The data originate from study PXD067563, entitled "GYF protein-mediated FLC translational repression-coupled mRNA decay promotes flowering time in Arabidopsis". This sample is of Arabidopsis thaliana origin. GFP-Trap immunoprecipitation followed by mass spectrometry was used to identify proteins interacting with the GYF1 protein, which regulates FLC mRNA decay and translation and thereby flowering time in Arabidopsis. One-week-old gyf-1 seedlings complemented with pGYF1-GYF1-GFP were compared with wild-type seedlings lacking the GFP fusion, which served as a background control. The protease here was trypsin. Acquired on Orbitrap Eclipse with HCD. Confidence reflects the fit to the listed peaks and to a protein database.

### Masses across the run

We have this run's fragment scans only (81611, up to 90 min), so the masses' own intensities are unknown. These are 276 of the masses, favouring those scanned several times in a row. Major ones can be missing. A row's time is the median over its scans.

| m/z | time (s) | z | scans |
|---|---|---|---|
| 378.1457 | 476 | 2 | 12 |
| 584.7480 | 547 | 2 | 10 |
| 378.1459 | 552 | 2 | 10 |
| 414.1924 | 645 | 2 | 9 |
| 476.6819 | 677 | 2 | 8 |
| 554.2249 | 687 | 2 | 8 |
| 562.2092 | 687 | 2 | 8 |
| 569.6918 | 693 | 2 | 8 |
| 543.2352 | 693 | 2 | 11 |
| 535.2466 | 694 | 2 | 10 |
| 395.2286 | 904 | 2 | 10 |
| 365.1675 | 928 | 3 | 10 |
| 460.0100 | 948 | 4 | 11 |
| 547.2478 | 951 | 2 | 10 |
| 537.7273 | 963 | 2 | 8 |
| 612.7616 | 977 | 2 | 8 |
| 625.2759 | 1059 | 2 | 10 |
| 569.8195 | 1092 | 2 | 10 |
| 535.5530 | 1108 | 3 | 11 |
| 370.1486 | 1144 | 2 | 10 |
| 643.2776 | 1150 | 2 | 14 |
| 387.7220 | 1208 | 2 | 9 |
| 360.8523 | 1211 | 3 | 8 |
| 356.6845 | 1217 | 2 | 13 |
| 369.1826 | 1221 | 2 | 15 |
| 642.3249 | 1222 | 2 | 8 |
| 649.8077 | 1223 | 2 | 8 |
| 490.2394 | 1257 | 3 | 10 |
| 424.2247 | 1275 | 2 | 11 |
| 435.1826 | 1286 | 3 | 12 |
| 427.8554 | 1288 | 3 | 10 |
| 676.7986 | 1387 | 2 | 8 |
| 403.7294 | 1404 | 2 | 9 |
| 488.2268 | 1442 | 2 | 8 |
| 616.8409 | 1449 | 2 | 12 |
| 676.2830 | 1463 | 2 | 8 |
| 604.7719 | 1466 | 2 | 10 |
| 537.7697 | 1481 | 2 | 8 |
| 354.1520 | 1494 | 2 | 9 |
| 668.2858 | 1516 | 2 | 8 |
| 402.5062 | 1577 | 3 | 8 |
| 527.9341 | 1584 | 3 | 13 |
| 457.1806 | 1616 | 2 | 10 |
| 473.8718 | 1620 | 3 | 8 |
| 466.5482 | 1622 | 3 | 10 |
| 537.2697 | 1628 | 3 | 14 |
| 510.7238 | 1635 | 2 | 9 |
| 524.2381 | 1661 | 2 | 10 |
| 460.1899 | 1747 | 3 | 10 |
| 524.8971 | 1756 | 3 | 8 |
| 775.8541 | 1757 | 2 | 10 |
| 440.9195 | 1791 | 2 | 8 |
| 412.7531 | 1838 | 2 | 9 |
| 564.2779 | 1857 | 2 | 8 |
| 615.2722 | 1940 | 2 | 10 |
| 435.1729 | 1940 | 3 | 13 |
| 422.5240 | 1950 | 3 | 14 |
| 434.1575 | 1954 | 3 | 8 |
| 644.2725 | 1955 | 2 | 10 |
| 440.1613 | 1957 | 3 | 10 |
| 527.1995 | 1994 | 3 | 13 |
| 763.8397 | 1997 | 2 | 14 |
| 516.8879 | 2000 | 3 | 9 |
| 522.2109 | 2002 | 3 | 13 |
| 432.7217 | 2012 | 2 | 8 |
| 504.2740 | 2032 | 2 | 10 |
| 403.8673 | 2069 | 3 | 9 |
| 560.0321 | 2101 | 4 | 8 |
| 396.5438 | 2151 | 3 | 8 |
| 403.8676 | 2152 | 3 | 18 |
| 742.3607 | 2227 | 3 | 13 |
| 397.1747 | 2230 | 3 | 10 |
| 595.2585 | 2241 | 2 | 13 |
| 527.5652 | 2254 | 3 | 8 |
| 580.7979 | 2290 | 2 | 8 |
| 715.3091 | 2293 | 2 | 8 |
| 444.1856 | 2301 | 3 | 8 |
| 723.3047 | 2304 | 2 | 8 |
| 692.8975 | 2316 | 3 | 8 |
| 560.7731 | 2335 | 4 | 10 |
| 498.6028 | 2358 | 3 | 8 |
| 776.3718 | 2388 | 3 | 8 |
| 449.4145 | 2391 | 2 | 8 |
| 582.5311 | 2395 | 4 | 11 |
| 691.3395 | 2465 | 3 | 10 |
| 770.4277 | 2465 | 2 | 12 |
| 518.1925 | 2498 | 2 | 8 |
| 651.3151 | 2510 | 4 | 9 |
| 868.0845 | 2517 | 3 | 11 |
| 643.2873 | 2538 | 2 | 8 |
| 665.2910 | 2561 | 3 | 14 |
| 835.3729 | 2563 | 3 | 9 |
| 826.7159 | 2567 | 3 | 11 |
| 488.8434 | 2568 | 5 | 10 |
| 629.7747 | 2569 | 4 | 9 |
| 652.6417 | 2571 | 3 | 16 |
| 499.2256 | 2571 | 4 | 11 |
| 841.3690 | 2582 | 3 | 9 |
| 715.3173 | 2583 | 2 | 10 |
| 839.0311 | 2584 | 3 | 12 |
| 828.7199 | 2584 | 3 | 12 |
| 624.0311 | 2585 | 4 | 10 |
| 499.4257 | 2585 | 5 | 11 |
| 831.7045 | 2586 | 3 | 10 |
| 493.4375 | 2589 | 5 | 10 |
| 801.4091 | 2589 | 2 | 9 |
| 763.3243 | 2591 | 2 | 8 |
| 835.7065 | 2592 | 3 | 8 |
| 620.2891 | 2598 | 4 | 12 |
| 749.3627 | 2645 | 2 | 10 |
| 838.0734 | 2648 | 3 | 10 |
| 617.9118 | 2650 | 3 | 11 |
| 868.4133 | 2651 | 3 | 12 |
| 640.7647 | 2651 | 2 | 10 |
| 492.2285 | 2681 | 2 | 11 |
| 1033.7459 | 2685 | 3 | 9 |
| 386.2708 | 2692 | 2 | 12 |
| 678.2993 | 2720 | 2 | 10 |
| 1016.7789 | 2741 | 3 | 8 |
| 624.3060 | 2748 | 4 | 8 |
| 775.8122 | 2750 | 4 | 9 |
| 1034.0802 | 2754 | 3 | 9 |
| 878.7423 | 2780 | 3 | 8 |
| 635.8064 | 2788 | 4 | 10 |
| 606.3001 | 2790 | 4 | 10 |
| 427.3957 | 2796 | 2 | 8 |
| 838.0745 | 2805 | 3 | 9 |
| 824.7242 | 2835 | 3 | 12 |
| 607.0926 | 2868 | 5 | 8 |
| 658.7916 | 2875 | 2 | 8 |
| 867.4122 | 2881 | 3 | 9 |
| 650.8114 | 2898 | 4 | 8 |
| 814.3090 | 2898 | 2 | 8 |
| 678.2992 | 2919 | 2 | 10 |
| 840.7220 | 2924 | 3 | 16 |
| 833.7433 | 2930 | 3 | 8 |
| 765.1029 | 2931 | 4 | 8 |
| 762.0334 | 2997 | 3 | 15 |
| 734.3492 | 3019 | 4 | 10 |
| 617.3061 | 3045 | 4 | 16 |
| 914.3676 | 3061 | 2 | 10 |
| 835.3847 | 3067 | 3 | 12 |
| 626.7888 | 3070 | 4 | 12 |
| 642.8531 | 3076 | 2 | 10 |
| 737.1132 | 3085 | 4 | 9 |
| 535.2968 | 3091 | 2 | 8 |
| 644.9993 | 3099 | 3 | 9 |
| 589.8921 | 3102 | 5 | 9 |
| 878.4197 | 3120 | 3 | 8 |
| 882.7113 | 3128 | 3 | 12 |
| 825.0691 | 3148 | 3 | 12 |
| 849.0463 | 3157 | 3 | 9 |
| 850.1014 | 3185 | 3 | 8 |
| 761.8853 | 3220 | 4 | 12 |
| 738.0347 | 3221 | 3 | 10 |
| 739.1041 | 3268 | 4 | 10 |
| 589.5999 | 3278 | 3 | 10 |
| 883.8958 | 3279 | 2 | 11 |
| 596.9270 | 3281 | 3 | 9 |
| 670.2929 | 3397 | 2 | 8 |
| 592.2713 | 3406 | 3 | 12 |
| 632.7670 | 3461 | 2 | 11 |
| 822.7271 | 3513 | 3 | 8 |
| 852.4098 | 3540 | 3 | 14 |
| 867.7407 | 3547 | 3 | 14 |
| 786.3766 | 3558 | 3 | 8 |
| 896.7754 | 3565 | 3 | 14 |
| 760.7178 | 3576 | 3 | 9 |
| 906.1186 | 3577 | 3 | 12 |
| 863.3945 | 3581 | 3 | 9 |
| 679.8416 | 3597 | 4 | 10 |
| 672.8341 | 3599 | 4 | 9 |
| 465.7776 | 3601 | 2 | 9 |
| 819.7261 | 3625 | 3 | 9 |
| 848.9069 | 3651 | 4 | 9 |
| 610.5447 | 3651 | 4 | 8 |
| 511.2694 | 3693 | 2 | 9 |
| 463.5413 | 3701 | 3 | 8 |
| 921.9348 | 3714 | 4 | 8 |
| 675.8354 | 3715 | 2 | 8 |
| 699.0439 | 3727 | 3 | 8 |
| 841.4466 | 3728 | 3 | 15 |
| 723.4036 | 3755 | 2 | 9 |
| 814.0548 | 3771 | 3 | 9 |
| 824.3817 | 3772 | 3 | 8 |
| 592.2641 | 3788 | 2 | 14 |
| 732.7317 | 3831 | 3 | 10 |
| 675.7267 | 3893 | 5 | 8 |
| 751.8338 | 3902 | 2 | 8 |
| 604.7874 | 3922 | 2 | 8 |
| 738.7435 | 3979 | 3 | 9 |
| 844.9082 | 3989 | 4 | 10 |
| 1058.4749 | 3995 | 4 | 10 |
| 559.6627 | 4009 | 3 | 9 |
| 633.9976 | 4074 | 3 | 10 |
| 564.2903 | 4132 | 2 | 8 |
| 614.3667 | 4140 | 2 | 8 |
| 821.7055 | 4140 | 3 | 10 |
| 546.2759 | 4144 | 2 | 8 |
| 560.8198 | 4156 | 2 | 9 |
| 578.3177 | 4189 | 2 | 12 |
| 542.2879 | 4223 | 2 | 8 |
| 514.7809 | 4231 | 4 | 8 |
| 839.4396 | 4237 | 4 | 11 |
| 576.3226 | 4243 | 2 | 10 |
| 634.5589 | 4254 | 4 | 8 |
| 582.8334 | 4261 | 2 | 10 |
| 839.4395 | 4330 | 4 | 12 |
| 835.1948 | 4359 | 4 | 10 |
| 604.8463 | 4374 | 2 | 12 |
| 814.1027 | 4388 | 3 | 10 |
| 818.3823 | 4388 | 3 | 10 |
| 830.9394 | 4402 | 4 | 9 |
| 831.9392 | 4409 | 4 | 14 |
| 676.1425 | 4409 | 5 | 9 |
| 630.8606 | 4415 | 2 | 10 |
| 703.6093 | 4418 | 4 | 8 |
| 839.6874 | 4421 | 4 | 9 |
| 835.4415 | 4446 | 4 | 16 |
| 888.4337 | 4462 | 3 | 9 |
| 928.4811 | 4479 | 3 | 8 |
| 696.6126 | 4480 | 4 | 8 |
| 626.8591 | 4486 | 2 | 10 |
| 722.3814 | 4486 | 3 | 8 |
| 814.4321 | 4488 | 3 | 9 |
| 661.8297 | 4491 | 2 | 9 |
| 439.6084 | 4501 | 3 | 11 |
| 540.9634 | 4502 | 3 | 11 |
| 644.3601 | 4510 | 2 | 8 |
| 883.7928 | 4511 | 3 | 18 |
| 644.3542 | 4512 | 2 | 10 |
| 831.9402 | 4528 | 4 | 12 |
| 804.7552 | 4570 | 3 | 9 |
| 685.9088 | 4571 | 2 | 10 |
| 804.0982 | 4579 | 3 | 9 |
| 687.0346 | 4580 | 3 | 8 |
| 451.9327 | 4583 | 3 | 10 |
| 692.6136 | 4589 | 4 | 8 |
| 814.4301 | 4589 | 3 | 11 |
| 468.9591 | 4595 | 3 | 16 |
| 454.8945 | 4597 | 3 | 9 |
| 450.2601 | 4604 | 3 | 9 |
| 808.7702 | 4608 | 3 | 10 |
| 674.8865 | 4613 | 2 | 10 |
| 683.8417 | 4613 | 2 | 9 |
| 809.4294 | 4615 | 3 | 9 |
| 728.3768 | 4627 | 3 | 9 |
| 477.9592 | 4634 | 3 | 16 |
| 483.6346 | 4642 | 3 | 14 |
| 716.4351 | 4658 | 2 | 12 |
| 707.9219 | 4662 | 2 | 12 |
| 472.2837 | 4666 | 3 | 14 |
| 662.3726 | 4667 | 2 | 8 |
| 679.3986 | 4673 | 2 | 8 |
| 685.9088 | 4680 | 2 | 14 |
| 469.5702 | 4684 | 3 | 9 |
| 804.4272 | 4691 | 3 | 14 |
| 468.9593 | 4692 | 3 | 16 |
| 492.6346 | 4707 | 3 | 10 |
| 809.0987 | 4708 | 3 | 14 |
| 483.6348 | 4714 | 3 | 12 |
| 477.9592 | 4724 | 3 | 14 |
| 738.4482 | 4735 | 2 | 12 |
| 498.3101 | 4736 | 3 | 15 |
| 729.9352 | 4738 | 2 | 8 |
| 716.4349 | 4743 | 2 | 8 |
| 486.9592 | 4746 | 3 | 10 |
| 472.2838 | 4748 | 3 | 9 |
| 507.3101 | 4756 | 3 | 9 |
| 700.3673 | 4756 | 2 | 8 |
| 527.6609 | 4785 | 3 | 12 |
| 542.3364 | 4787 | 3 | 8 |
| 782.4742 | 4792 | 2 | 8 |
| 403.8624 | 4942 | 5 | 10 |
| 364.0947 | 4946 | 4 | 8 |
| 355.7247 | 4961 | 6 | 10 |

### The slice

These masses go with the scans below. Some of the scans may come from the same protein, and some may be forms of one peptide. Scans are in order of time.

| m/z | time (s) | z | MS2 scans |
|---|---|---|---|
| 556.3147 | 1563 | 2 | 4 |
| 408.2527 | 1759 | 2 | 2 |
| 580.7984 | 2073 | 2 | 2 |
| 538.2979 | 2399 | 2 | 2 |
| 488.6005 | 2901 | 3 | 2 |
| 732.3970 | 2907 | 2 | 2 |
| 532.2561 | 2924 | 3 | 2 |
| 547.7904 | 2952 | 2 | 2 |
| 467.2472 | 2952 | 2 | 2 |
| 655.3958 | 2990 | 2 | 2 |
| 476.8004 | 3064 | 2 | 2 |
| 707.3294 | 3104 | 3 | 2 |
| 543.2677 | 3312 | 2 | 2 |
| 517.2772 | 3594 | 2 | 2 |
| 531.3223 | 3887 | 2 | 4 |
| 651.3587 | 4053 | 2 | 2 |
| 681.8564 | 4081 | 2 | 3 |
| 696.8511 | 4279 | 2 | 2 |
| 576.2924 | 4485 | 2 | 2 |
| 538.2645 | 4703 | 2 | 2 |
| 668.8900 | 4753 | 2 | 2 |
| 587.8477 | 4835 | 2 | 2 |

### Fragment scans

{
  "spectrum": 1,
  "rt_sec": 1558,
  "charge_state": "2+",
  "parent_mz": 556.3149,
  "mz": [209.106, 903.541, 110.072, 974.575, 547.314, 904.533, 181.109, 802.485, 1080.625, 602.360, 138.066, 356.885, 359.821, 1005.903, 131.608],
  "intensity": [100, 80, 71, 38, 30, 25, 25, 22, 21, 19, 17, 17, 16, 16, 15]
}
Top candidate: HATSLGGSIIR
Estimated probability: 0.90
Also possible: -
Marked peaks: immonium H at 110.072; a2 at 181.109; b2 at 209.106; parent-H2O(2+) at 547.314; y6 at 602.360; y8 at 802.485; y9 at 903.541; y10 at 974.575

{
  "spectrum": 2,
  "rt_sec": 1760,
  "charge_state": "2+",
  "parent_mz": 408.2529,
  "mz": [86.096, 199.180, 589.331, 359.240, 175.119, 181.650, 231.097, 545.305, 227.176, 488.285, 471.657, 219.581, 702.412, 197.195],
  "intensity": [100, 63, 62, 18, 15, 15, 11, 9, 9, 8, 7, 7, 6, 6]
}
Top candidate: LITEIAR
Estimated probability: 0.99
Also possible: -
Marked peaks: immonium L/I at 86.096; y1 at 175.119; a2 at 199.180; b2 at 227.176; int TE at 231.097; y3 at 359.240; y4 at 488.285; y5 at 589.331; y6 at 702.412

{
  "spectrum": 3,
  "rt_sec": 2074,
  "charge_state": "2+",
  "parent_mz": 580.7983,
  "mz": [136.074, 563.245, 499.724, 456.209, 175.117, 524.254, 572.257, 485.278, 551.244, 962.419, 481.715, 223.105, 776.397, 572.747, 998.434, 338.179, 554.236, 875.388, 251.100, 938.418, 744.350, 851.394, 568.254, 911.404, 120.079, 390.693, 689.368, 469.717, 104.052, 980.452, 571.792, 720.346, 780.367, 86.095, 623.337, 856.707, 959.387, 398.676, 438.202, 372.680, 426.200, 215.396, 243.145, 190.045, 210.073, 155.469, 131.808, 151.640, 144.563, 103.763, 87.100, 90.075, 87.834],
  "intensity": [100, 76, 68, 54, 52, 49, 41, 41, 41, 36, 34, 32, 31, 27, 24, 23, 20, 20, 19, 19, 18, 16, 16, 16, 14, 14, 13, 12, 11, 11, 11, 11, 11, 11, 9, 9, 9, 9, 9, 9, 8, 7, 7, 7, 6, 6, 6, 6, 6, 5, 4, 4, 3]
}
Top candidate: no confident match

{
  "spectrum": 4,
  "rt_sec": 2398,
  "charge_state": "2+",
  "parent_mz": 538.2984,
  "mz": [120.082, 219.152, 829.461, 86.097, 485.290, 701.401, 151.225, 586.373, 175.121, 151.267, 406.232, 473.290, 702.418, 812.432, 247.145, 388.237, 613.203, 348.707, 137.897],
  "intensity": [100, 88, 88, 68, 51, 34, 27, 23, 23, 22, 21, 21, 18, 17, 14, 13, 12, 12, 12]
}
Top candidate: FVQDINALR
Estimated probability: 0.99
Also possible: -
Marked peaks: immonium L/I at 86.097; immonium F at 120.082; y1 at 175.121; a2 at 219.152; b2 at 247.145; y7-H2O(2+) at 406.232; y4 at 473.290; y5 at 586.373; y6 at 701.401; y7-NH3 at 812.432; y7 at 829.461

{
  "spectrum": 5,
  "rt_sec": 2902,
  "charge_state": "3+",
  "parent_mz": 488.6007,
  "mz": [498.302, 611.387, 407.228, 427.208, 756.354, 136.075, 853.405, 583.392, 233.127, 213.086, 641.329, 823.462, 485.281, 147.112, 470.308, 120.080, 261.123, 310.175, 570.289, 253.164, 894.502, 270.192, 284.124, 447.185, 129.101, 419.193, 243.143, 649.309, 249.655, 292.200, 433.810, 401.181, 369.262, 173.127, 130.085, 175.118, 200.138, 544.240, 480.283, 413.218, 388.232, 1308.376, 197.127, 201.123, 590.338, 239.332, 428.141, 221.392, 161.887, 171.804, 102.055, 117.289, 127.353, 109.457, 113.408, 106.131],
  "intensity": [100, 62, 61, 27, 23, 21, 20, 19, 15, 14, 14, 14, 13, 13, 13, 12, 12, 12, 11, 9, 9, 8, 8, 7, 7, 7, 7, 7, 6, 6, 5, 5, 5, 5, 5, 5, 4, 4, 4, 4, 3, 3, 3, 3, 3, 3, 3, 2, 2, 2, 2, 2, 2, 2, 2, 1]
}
Top candidate: IRVELPDAYPYK
Estimated probability: 0.99
Also possible: -
Marked peaks: immonium E at 102.055; y1-H2O at 129.101; y1-NH3 at 130.085; immonium Y at 136.075; y1 at 147.112; int PD at 213.086; int YP-CO at 233.127; b4(2+) at 249.655; b2-NH3 at 253.164; int YP at 261.123; b2 at 270.192; int PDA at 284.124; y2 at 310.175; b3 at 369.262; y3 at 407.228; y7(2+) at 427.208; int PDAY at 447.185; a4 at 470.308; b4 at 498.302; int PDAYP at 544.240; y4 at 570.289; a5 at 583.392; b5 at 611.387; y5 at 641.329; y6 at 756.354; b7 at 823.462; y7 at 853.405; b8 at 894.502

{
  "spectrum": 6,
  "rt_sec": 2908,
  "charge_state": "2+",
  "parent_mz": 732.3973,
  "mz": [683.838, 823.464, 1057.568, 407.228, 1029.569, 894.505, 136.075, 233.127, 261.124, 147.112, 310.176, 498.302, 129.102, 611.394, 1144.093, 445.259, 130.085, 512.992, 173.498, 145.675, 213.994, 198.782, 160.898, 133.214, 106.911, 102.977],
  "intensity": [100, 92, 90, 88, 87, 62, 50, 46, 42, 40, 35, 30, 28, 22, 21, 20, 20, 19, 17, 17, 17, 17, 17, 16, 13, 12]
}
The same neutral mass as scan 5, in a different charge state and at about the same time. Shared peaks include that scan's b4, b5, b7, b8, y1, y2 and y3.
Top candidate: IRVELPDAYPYK
Estimated probability: 0.99
Also possible: -
Marked peaks: y1-H2O at 129.102; y1-NH3 at 130.085; immonium Y at 136.075; y1 at 147.112; int YP-CO at 233.127; int YP at 261.124; y2 at 310.176; y3 at 407.228; b4 at 498.302; b5 at 611.394; b7 at 823.464; b8 at 894.505; a9 at 1029.569; b9 at 1057.568

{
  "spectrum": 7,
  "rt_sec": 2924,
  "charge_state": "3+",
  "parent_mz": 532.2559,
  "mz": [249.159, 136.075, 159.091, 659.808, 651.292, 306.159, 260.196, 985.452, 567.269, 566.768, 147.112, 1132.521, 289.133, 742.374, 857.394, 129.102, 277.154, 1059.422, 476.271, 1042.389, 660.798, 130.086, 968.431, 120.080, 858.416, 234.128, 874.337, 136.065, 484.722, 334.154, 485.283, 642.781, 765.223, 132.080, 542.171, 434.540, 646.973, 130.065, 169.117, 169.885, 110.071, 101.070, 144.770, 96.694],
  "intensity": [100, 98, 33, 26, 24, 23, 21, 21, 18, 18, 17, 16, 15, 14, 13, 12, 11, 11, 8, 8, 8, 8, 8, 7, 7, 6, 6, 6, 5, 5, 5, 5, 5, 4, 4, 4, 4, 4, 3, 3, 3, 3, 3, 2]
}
Top candidate: YIWFQDHESELK
Estimated probability: 0.99
Also possible: -
Marked peaks: immonium Q at 101.070; immonium H at 110.071; immonium F at 120.080; y1-H2O at 129.102; y1-NH3 at 130.086; immonium Y at 136.075; y1 at 147.112; immonium W at 159.091; a2 at 249.159; y2 at 260.196; b2 at 277.154; int WF-CO at 306.159; int WF at 334.154; y4 at 476.271; y8-NH3(2+) at 484.722; y9(2+) at 566.768; y9(2+) iso1 at 567.269; y10-NH3(2+) at 651.292; y10(2+) at 659.808; y6 at 742.374; y7 at 857.394; y8-NH3 at 968.431; y8 at 985.452; y9 at 1132.521

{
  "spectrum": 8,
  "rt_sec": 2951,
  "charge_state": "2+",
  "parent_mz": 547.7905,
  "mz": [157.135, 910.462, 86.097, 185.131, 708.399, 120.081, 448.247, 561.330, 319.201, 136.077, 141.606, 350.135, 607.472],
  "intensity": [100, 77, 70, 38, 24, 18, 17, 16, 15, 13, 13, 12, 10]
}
Top candidate: ALSDFIEATK
Estimated probability: 0.99
Also possible: -
Marked peaks: immonium L/I at 86.097; immonium F at 120.081; a2 at 157.135; b2 at 185.131; y3 at 319.201; y4 at 448.247; y5 at 561.330; y6 at 708.399; y8 at 910.462

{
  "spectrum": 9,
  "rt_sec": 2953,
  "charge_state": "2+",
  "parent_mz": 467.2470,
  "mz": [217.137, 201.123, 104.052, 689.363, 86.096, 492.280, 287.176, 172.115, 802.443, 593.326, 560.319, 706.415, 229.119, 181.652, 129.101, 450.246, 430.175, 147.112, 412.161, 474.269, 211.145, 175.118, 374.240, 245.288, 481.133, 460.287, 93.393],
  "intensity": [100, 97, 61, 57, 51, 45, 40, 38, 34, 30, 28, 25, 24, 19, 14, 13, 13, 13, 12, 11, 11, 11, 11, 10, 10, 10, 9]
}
Top candidate: MLEWNLK
Estimated probability: 0.98
Also possible: -
Marked peaks: immonium L/I at 86.096; immonium M at 104.052; y1-H2O at 129.101; y1 at 147.112; a2 at 217.137; y3 at 374.240; int EWN-H2O at 412.161; int EWN at 430.175; y4 at 560.319; y5 at 689.363; y6 at 802.443

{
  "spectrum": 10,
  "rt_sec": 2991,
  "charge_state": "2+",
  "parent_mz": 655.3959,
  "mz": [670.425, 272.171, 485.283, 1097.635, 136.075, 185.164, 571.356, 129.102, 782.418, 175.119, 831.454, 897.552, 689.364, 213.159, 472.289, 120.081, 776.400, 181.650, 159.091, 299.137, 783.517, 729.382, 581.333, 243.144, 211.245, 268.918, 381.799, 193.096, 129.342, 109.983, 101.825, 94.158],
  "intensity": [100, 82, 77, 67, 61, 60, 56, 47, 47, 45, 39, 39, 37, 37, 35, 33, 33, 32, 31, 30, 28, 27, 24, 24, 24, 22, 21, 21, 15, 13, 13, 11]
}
Top candidate: VIEANIVVPVTR
Estimated probability: 0.99
Also possible: -
Marked peaks: y1 at 175.119; a2 at 185.164; b2 at 213.159; y4 at 472.289; y5 at 571.356; y6 at 670.425; y7 at 783.517; y8 at 897.552; y10 at 1097.635

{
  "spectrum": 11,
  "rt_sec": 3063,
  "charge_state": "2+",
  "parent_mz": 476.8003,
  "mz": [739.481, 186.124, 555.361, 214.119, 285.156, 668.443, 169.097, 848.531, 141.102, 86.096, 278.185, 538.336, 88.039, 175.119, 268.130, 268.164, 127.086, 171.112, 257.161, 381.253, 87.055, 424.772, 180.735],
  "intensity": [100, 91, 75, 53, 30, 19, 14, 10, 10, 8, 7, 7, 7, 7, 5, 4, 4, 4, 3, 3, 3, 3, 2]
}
Top candidate: NVALPGLIR
Estimated probability: 0.99
Also possible: -
Marked peaks: immonium L/I at 86.096; a1 at 87.055; int VA at 171.112; y1 at 175.119; a2 at 186.124; b2 at 214.119; a3 at 257.161; b3-NH3 at 268.130; int LPG at 268.164; y5(2+) at 278.185; b3 at 285.156; y5-NH3 at 538.336; y5 at 555.361; y6 at 668.443; y7 at 739.481

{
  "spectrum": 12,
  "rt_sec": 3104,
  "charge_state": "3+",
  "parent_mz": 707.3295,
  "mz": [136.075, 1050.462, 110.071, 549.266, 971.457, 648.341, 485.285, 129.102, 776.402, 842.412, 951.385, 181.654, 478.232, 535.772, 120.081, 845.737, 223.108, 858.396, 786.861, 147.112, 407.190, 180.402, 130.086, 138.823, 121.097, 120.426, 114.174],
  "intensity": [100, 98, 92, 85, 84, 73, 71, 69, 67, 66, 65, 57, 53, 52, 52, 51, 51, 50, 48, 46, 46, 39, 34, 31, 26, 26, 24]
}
Top candidate: YSFSHVDDVVEGHVAAMEK
Estimated probability: 0.99
Also possible: -
Marked peaks: immonium H at 110.071; immonium F at 120.081; y1-H2O at 129.102; y1-NH3 at 130.086; immonium Y at 136.075; y1 at 147.112; a2 at 223.108; y3 at 407.190; y4 at 478.232; y10(2+) at 535.772; y5 at 549.266; y6 at 648.341; y8 at 842.412; b8 at 951.385; y9 at 971.457; b9 at 1050.462

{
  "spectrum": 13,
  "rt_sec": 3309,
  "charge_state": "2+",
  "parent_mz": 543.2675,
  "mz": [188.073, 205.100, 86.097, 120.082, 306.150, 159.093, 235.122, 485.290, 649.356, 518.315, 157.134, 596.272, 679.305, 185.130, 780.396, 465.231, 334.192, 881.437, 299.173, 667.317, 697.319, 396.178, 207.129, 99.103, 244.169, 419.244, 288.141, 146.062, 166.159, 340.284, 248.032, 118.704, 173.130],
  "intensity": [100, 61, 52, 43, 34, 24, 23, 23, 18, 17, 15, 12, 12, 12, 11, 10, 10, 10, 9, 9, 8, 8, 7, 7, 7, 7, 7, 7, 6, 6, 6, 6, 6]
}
Top candidate: IAPHVMMTW
Estimated probability: 0.99
Also possible: -
Marked peaks: immonium L/I at 86.097; a2 at 157.134; immonium W at 159.093; b2 at 185.130; y1 at 205.100; int PH at 235.122; y2-H2O at 288.141; y2 at 306.150; int PHV at 334.192; b4 at 419.244; int PHVM at 465.231; b5 at 518.315; int PHVMM at 596.272; b6 at 649.356; int PHVMMT at 697.319; b7 at 780.396; b8 at 881.437

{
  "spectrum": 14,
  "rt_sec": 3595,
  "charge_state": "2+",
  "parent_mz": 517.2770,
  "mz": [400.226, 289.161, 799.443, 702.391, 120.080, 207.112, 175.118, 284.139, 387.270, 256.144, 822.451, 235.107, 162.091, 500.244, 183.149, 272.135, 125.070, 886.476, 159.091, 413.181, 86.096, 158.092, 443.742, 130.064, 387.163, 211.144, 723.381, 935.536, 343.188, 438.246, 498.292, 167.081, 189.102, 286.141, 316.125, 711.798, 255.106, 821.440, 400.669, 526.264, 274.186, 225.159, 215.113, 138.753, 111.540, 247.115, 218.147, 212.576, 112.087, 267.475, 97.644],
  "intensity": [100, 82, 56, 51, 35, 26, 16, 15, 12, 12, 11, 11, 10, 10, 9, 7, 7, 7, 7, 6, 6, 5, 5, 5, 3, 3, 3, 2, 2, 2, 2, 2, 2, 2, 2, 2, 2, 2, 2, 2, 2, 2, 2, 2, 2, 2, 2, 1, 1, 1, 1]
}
Top candidate: FSPWEIVR
Estimated probability: 0.99
Also possible: -
Marked peaks: immonium L/I at 86.096; immonium R-NH3 at 112.087; immonium F at 120.080; y1-NH3 at 158.092; immonium W at 159.091; y1 at 175.118; a2 at 207.112; b2 at 235.107; int PW-CO at 256.144; y2 at 274.186; int PW at 284.139; y5-NH3(2+) at 343.188; y3 at 387.270; y6(2+) at 400.226; int PWE at 413.181; y7(2+) at 443.742; int PWEI at 526.264; y5 at 702.391; y6 at 799.443; y7 at 886.476

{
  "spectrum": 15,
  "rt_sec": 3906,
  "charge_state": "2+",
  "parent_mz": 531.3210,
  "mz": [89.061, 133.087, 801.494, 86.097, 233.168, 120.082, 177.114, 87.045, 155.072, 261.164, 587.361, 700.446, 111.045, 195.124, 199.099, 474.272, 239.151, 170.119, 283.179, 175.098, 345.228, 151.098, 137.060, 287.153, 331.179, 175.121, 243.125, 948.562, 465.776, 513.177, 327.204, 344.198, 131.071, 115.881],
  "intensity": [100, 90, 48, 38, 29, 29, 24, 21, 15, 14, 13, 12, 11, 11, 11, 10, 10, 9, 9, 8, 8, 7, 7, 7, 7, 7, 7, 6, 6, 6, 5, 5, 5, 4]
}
Top candidate: IFTLIEGLR
Estimated probability: 0.99
Also possible: -
Marked peaks: immonium L/I at 86.097; immonium F at 120.082; y1 at 175.121; a2 at 233.168; b2 at 261.164; b3-H2O at 344.198; y3 at 345.228; y8-H2O(2+) at 465.776; y4 at 474.272; y5 at 587.361; y6 at 700.446; y7 at 801.494; y8 at 948.562

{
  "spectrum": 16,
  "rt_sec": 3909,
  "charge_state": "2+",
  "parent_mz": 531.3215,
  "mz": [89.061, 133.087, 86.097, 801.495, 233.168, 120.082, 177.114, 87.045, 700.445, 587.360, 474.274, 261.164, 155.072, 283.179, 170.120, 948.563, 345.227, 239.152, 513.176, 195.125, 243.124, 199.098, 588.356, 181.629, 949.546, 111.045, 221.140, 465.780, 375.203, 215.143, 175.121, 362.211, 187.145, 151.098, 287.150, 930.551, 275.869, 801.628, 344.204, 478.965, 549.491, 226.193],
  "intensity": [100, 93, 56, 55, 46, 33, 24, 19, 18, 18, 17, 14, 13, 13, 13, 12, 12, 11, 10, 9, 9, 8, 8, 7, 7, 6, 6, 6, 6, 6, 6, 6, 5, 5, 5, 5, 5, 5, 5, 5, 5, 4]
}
The same precursor as scan 15 and at about the same time. Shared peaks include that scan's b2, y1, y3, y4, y5, y6, y7 and y8.
Top candidate: IFTLIEGLR
Estimated probability: 0.99
Also possible: -
Marked peaks: immonium L/I at 86.097; immonium F at 120.082; y1 at 175.121; int TL-CO at 187.145; int TL at 215.143; a2 at 233.168; b2 at 261.164; b3-H2O at 344.204; y3 at 345.227; b3 at 362.211; y8-H2O(2+) at 465.780; y4 at 474.274; y5 at 587.360; y6 at 700.445; y7 at 801.495; y8-H2O at 930.551; y8 at 948.563

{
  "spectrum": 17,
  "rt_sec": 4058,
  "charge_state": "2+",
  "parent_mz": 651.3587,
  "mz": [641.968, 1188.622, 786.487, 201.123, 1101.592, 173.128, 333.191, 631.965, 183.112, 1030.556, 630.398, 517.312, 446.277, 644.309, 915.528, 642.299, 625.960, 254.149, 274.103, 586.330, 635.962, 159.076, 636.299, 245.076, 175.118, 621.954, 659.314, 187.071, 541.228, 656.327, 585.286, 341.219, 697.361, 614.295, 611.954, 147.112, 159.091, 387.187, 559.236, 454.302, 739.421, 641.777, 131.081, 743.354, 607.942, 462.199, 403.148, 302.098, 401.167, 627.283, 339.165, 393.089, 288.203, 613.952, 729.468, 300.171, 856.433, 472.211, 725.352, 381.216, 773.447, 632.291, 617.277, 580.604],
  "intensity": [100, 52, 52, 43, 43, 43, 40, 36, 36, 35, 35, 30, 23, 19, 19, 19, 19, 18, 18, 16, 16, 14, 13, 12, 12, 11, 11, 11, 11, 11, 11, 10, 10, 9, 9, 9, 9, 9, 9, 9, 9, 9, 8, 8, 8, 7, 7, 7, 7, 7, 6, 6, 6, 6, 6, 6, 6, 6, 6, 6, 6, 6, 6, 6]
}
Top candidate: ISADEGVLALWK
Estimated probability: 0.99
Also possible: -
Marked peaks: int SA-CO at 131.081; y1 at 147.112; int SA at 159.076; immonium W at 159.091; a2 at 173.128; b2-H2O at 183.112; int AD at 187.071; b2 at 201.123; int DE at 245.076; b3-H2O at 254.149; int SAD at 274.103; int LW at 300.171; int DEG at 302.098; y2 at 333.191; int GVLA at 341.219; b4 at 387.187; int DEGV at 401.167; int SADE at 403.148; y3 at 446.277; y4 at 517.312; y5 at 630.398; y6 at 729.468; y7 at 786.487; b9 at 856.433; y8 at 915.528; y9 at 1030.556; y10 at 1101.592; y11 at 1188.622

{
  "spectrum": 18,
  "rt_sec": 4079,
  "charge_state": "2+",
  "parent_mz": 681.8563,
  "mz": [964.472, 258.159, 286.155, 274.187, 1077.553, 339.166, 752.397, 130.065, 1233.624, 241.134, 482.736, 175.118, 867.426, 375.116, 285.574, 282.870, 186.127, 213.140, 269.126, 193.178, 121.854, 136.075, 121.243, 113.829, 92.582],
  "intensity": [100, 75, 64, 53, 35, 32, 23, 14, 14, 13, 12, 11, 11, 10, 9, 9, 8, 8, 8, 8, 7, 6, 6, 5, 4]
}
Top candidate: WVLPDSYLDVR
Estimated probability: 0.99
Also possible: -
Marked peaks: immonium Y at 136.075; y1 at 175.118; a2 at 258.159; y2 at 274.187; b2 at 286.155; y8(2+) at 482.736; y6 at 752.397; y7 at 867.426; y8 at 964.472; y9 at 1077.553

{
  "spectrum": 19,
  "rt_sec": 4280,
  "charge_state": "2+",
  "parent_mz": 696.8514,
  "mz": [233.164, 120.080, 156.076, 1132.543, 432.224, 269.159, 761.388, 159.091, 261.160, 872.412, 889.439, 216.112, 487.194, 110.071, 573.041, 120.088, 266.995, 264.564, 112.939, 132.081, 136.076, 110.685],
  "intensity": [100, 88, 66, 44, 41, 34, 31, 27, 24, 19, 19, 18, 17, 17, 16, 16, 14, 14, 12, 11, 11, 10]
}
Top candidate: FLGWQDTLYLH
Estimated probability: 0.99
Also possible: -
Marked peaks: immonium H at 110.071; immonium F at 120.080; immonium Y at 136.076; y1 at 156.076; immonium W at 159.091; a2 at 233.164; b2 at 261.160; y2 at 269.159; y3 at 432.224; int GWQD at 487.194; y6 at 761.388; y7-NH3 at 872.412; y7 at 889.439; y9 at 1132.543

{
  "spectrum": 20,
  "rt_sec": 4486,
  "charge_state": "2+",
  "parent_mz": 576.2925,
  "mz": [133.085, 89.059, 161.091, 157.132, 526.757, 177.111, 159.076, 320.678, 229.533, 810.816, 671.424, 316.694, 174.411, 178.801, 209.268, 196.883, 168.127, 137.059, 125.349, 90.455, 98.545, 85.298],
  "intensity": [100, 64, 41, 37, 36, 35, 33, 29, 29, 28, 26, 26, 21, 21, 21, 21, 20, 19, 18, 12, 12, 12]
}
Top candidate: no reliable match

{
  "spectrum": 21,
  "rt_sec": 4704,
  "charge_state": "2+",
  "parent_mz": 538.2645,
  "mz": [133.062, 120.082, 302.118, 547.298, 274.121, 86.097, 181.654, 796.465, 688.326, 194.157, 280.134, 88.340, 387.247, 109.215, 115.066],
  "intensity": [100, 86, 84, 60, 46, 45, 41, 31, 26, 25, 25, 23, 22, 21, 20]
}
Top candidate: DWLNPGLFN
Estimated probability: 0.99
Also possible: -
Marked peaks: immonium L/I at 86.097; immonium F at 120.082; y1 at 133.062; a2 at 274.121; y2 at 280.134; b2 at 302.118; y5 at 547.298

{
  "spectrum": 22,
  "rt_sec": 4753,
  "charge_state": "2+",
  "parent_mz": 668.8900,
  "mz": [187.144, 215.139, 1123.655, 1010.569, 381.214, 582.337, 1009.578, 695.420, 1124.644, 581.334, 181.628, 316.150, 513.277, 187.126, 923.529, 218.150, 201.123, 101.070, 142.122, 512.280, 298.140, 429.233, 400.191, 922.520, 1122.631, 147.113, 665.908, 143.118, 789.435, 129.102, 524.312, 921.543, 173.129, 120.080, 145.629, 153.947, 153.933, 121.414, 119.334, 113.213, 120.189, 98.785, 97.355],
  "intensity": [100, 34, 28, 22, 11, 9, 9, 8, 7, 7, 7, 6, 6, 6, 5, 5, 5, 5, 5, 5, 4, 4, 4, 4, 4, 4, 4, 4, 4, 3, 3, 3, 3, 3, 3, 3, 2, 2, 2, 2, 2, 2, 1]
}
Top candidate: TILSDLITVYAK
Estimated probability: 0.99
Also possible: -
Marked peaks: y1-H2O at 129.102; y1 at 147.113; a2 at 187.144; y2-NH3 at 201.123; b2 at 215.139; y2 at 218.150; int LSD-H2O at 298.140; int LSD at 316.150; y3 at 381.214; int ILSD at 429.233; b5-H2O at 512.280; y5 at 581.334; y8 at 922.520; y10 at 1122.631

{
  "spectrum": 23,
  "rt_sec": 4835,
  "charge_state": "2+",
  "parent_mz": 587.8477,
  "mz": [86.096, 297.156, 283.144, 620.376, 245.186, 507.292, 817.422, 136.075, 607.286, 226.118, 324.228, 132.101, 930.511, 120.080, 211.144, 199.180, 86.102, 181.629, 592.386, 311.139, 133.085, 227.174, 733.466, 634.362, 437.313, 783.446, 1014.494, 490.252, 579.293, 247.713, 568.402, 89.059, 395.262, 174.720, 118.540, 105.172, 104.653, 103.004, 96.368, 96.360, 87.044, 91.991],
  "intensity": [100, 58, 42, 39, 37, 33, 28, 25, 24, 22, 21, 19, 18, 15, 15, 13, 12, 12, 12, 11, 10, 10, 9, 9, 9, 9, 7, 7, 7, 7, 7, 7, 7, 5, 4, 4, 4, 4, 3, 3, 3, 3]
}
Top candidate: YFPQAPILLL
Estimated probability: 0.99
Also possible: -
Marked peaks: immonium L/I at 86.096; immonium F at 120.080; y1 at 132.101; immonium Y at 136.075; int PI at 211.144; int PQ at 226.118; y2-H2O at 227.174; y2 at 245.186; a2 at 283.144; int PQA at 297.156; b2 at 311.139; int PIL at 324.228; int APIL at 395.262; int PILL at 437.313; int PQAPI at 507.292; y5 at 568.402; a5 at 579.293; b5 at 607.286; int PQAPIL at 620.376; b7 at 817.422; b8 at 930.511

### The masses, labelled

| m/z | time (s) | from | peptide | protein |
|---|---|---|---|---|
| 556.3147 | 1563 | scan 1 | HATSLGGSIIR | At1g43190 |
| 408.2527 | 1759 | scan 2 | LITEIAR | GGR |
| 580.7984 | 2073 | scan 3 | no label | - |
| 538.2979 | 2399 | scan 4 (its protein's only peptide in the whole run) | FVQDINALR | PEX11A (rests on one peptide) |
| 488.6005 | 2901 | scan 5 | IRVELPDAYPYK | UBC5 (or a close relative) |
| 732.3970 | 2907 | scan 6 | IRVELPDAYPYK | UBC5 (or a close relative) |
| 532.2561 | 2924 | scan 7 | YIWFQDHESELK | ALATS |
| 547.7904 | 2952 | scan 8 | ALSDFIEATK | UGT75B1 |
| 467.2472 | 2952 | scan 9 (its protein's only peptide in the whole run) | MLEWNLK | AP4M (rests on one peptide) |
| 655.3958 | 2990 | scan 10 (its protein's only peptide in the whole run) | VIEANIVVPVTR | At4g28440 (rests on one peptide) |
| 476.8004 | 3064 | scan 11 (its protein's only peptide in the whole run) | NVALPGLIR | OEP163 (rests on one peptide) |
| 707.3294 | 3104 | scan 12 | YSFSHVDDVVEGHVAAMEK | RNA helicase (A0A178US90) |
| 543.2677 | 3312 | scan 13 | IAPHVMMTW | DTC |
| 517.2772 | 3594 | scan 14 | FSPWEIVR | PHS2 |
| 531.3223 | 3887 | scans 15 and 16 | IFTLIEGLR | Uncharacterized protein AT4g34150 (O49490) |
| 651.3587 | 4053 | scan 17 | ISADEGVLALWK | DTC |
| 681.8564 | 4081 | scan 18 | WVLPDSYLDVR | MORF8 |
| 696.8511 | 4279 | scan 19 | FLGWQDTLYLH | PME31 |
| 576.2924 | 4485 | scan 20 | no label | - |
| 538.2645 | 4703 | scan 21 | DWLNPGLFN | EMB2731 |
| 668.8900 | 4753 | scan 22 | TILSDLITVYAK | RH3 |
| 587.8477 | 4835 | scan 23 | YFPQAPILLL | EMB2731 |

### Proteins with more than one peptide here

- Scans 13 and 17: 2 peptides of Mitochondrial dicarboxylate/tricarboxylate transporter DTC (DTC, Q9C5M0). These scans cover residues 157-168 and 275-283 of its 298 residues.
- Scans 21 and 23: 2 peptides of ER membrane protein complex subunit 8/9 homolog (EMB2731, Q9FG71). These scans cover residues 115-124 and 200-208 of its 208 residues.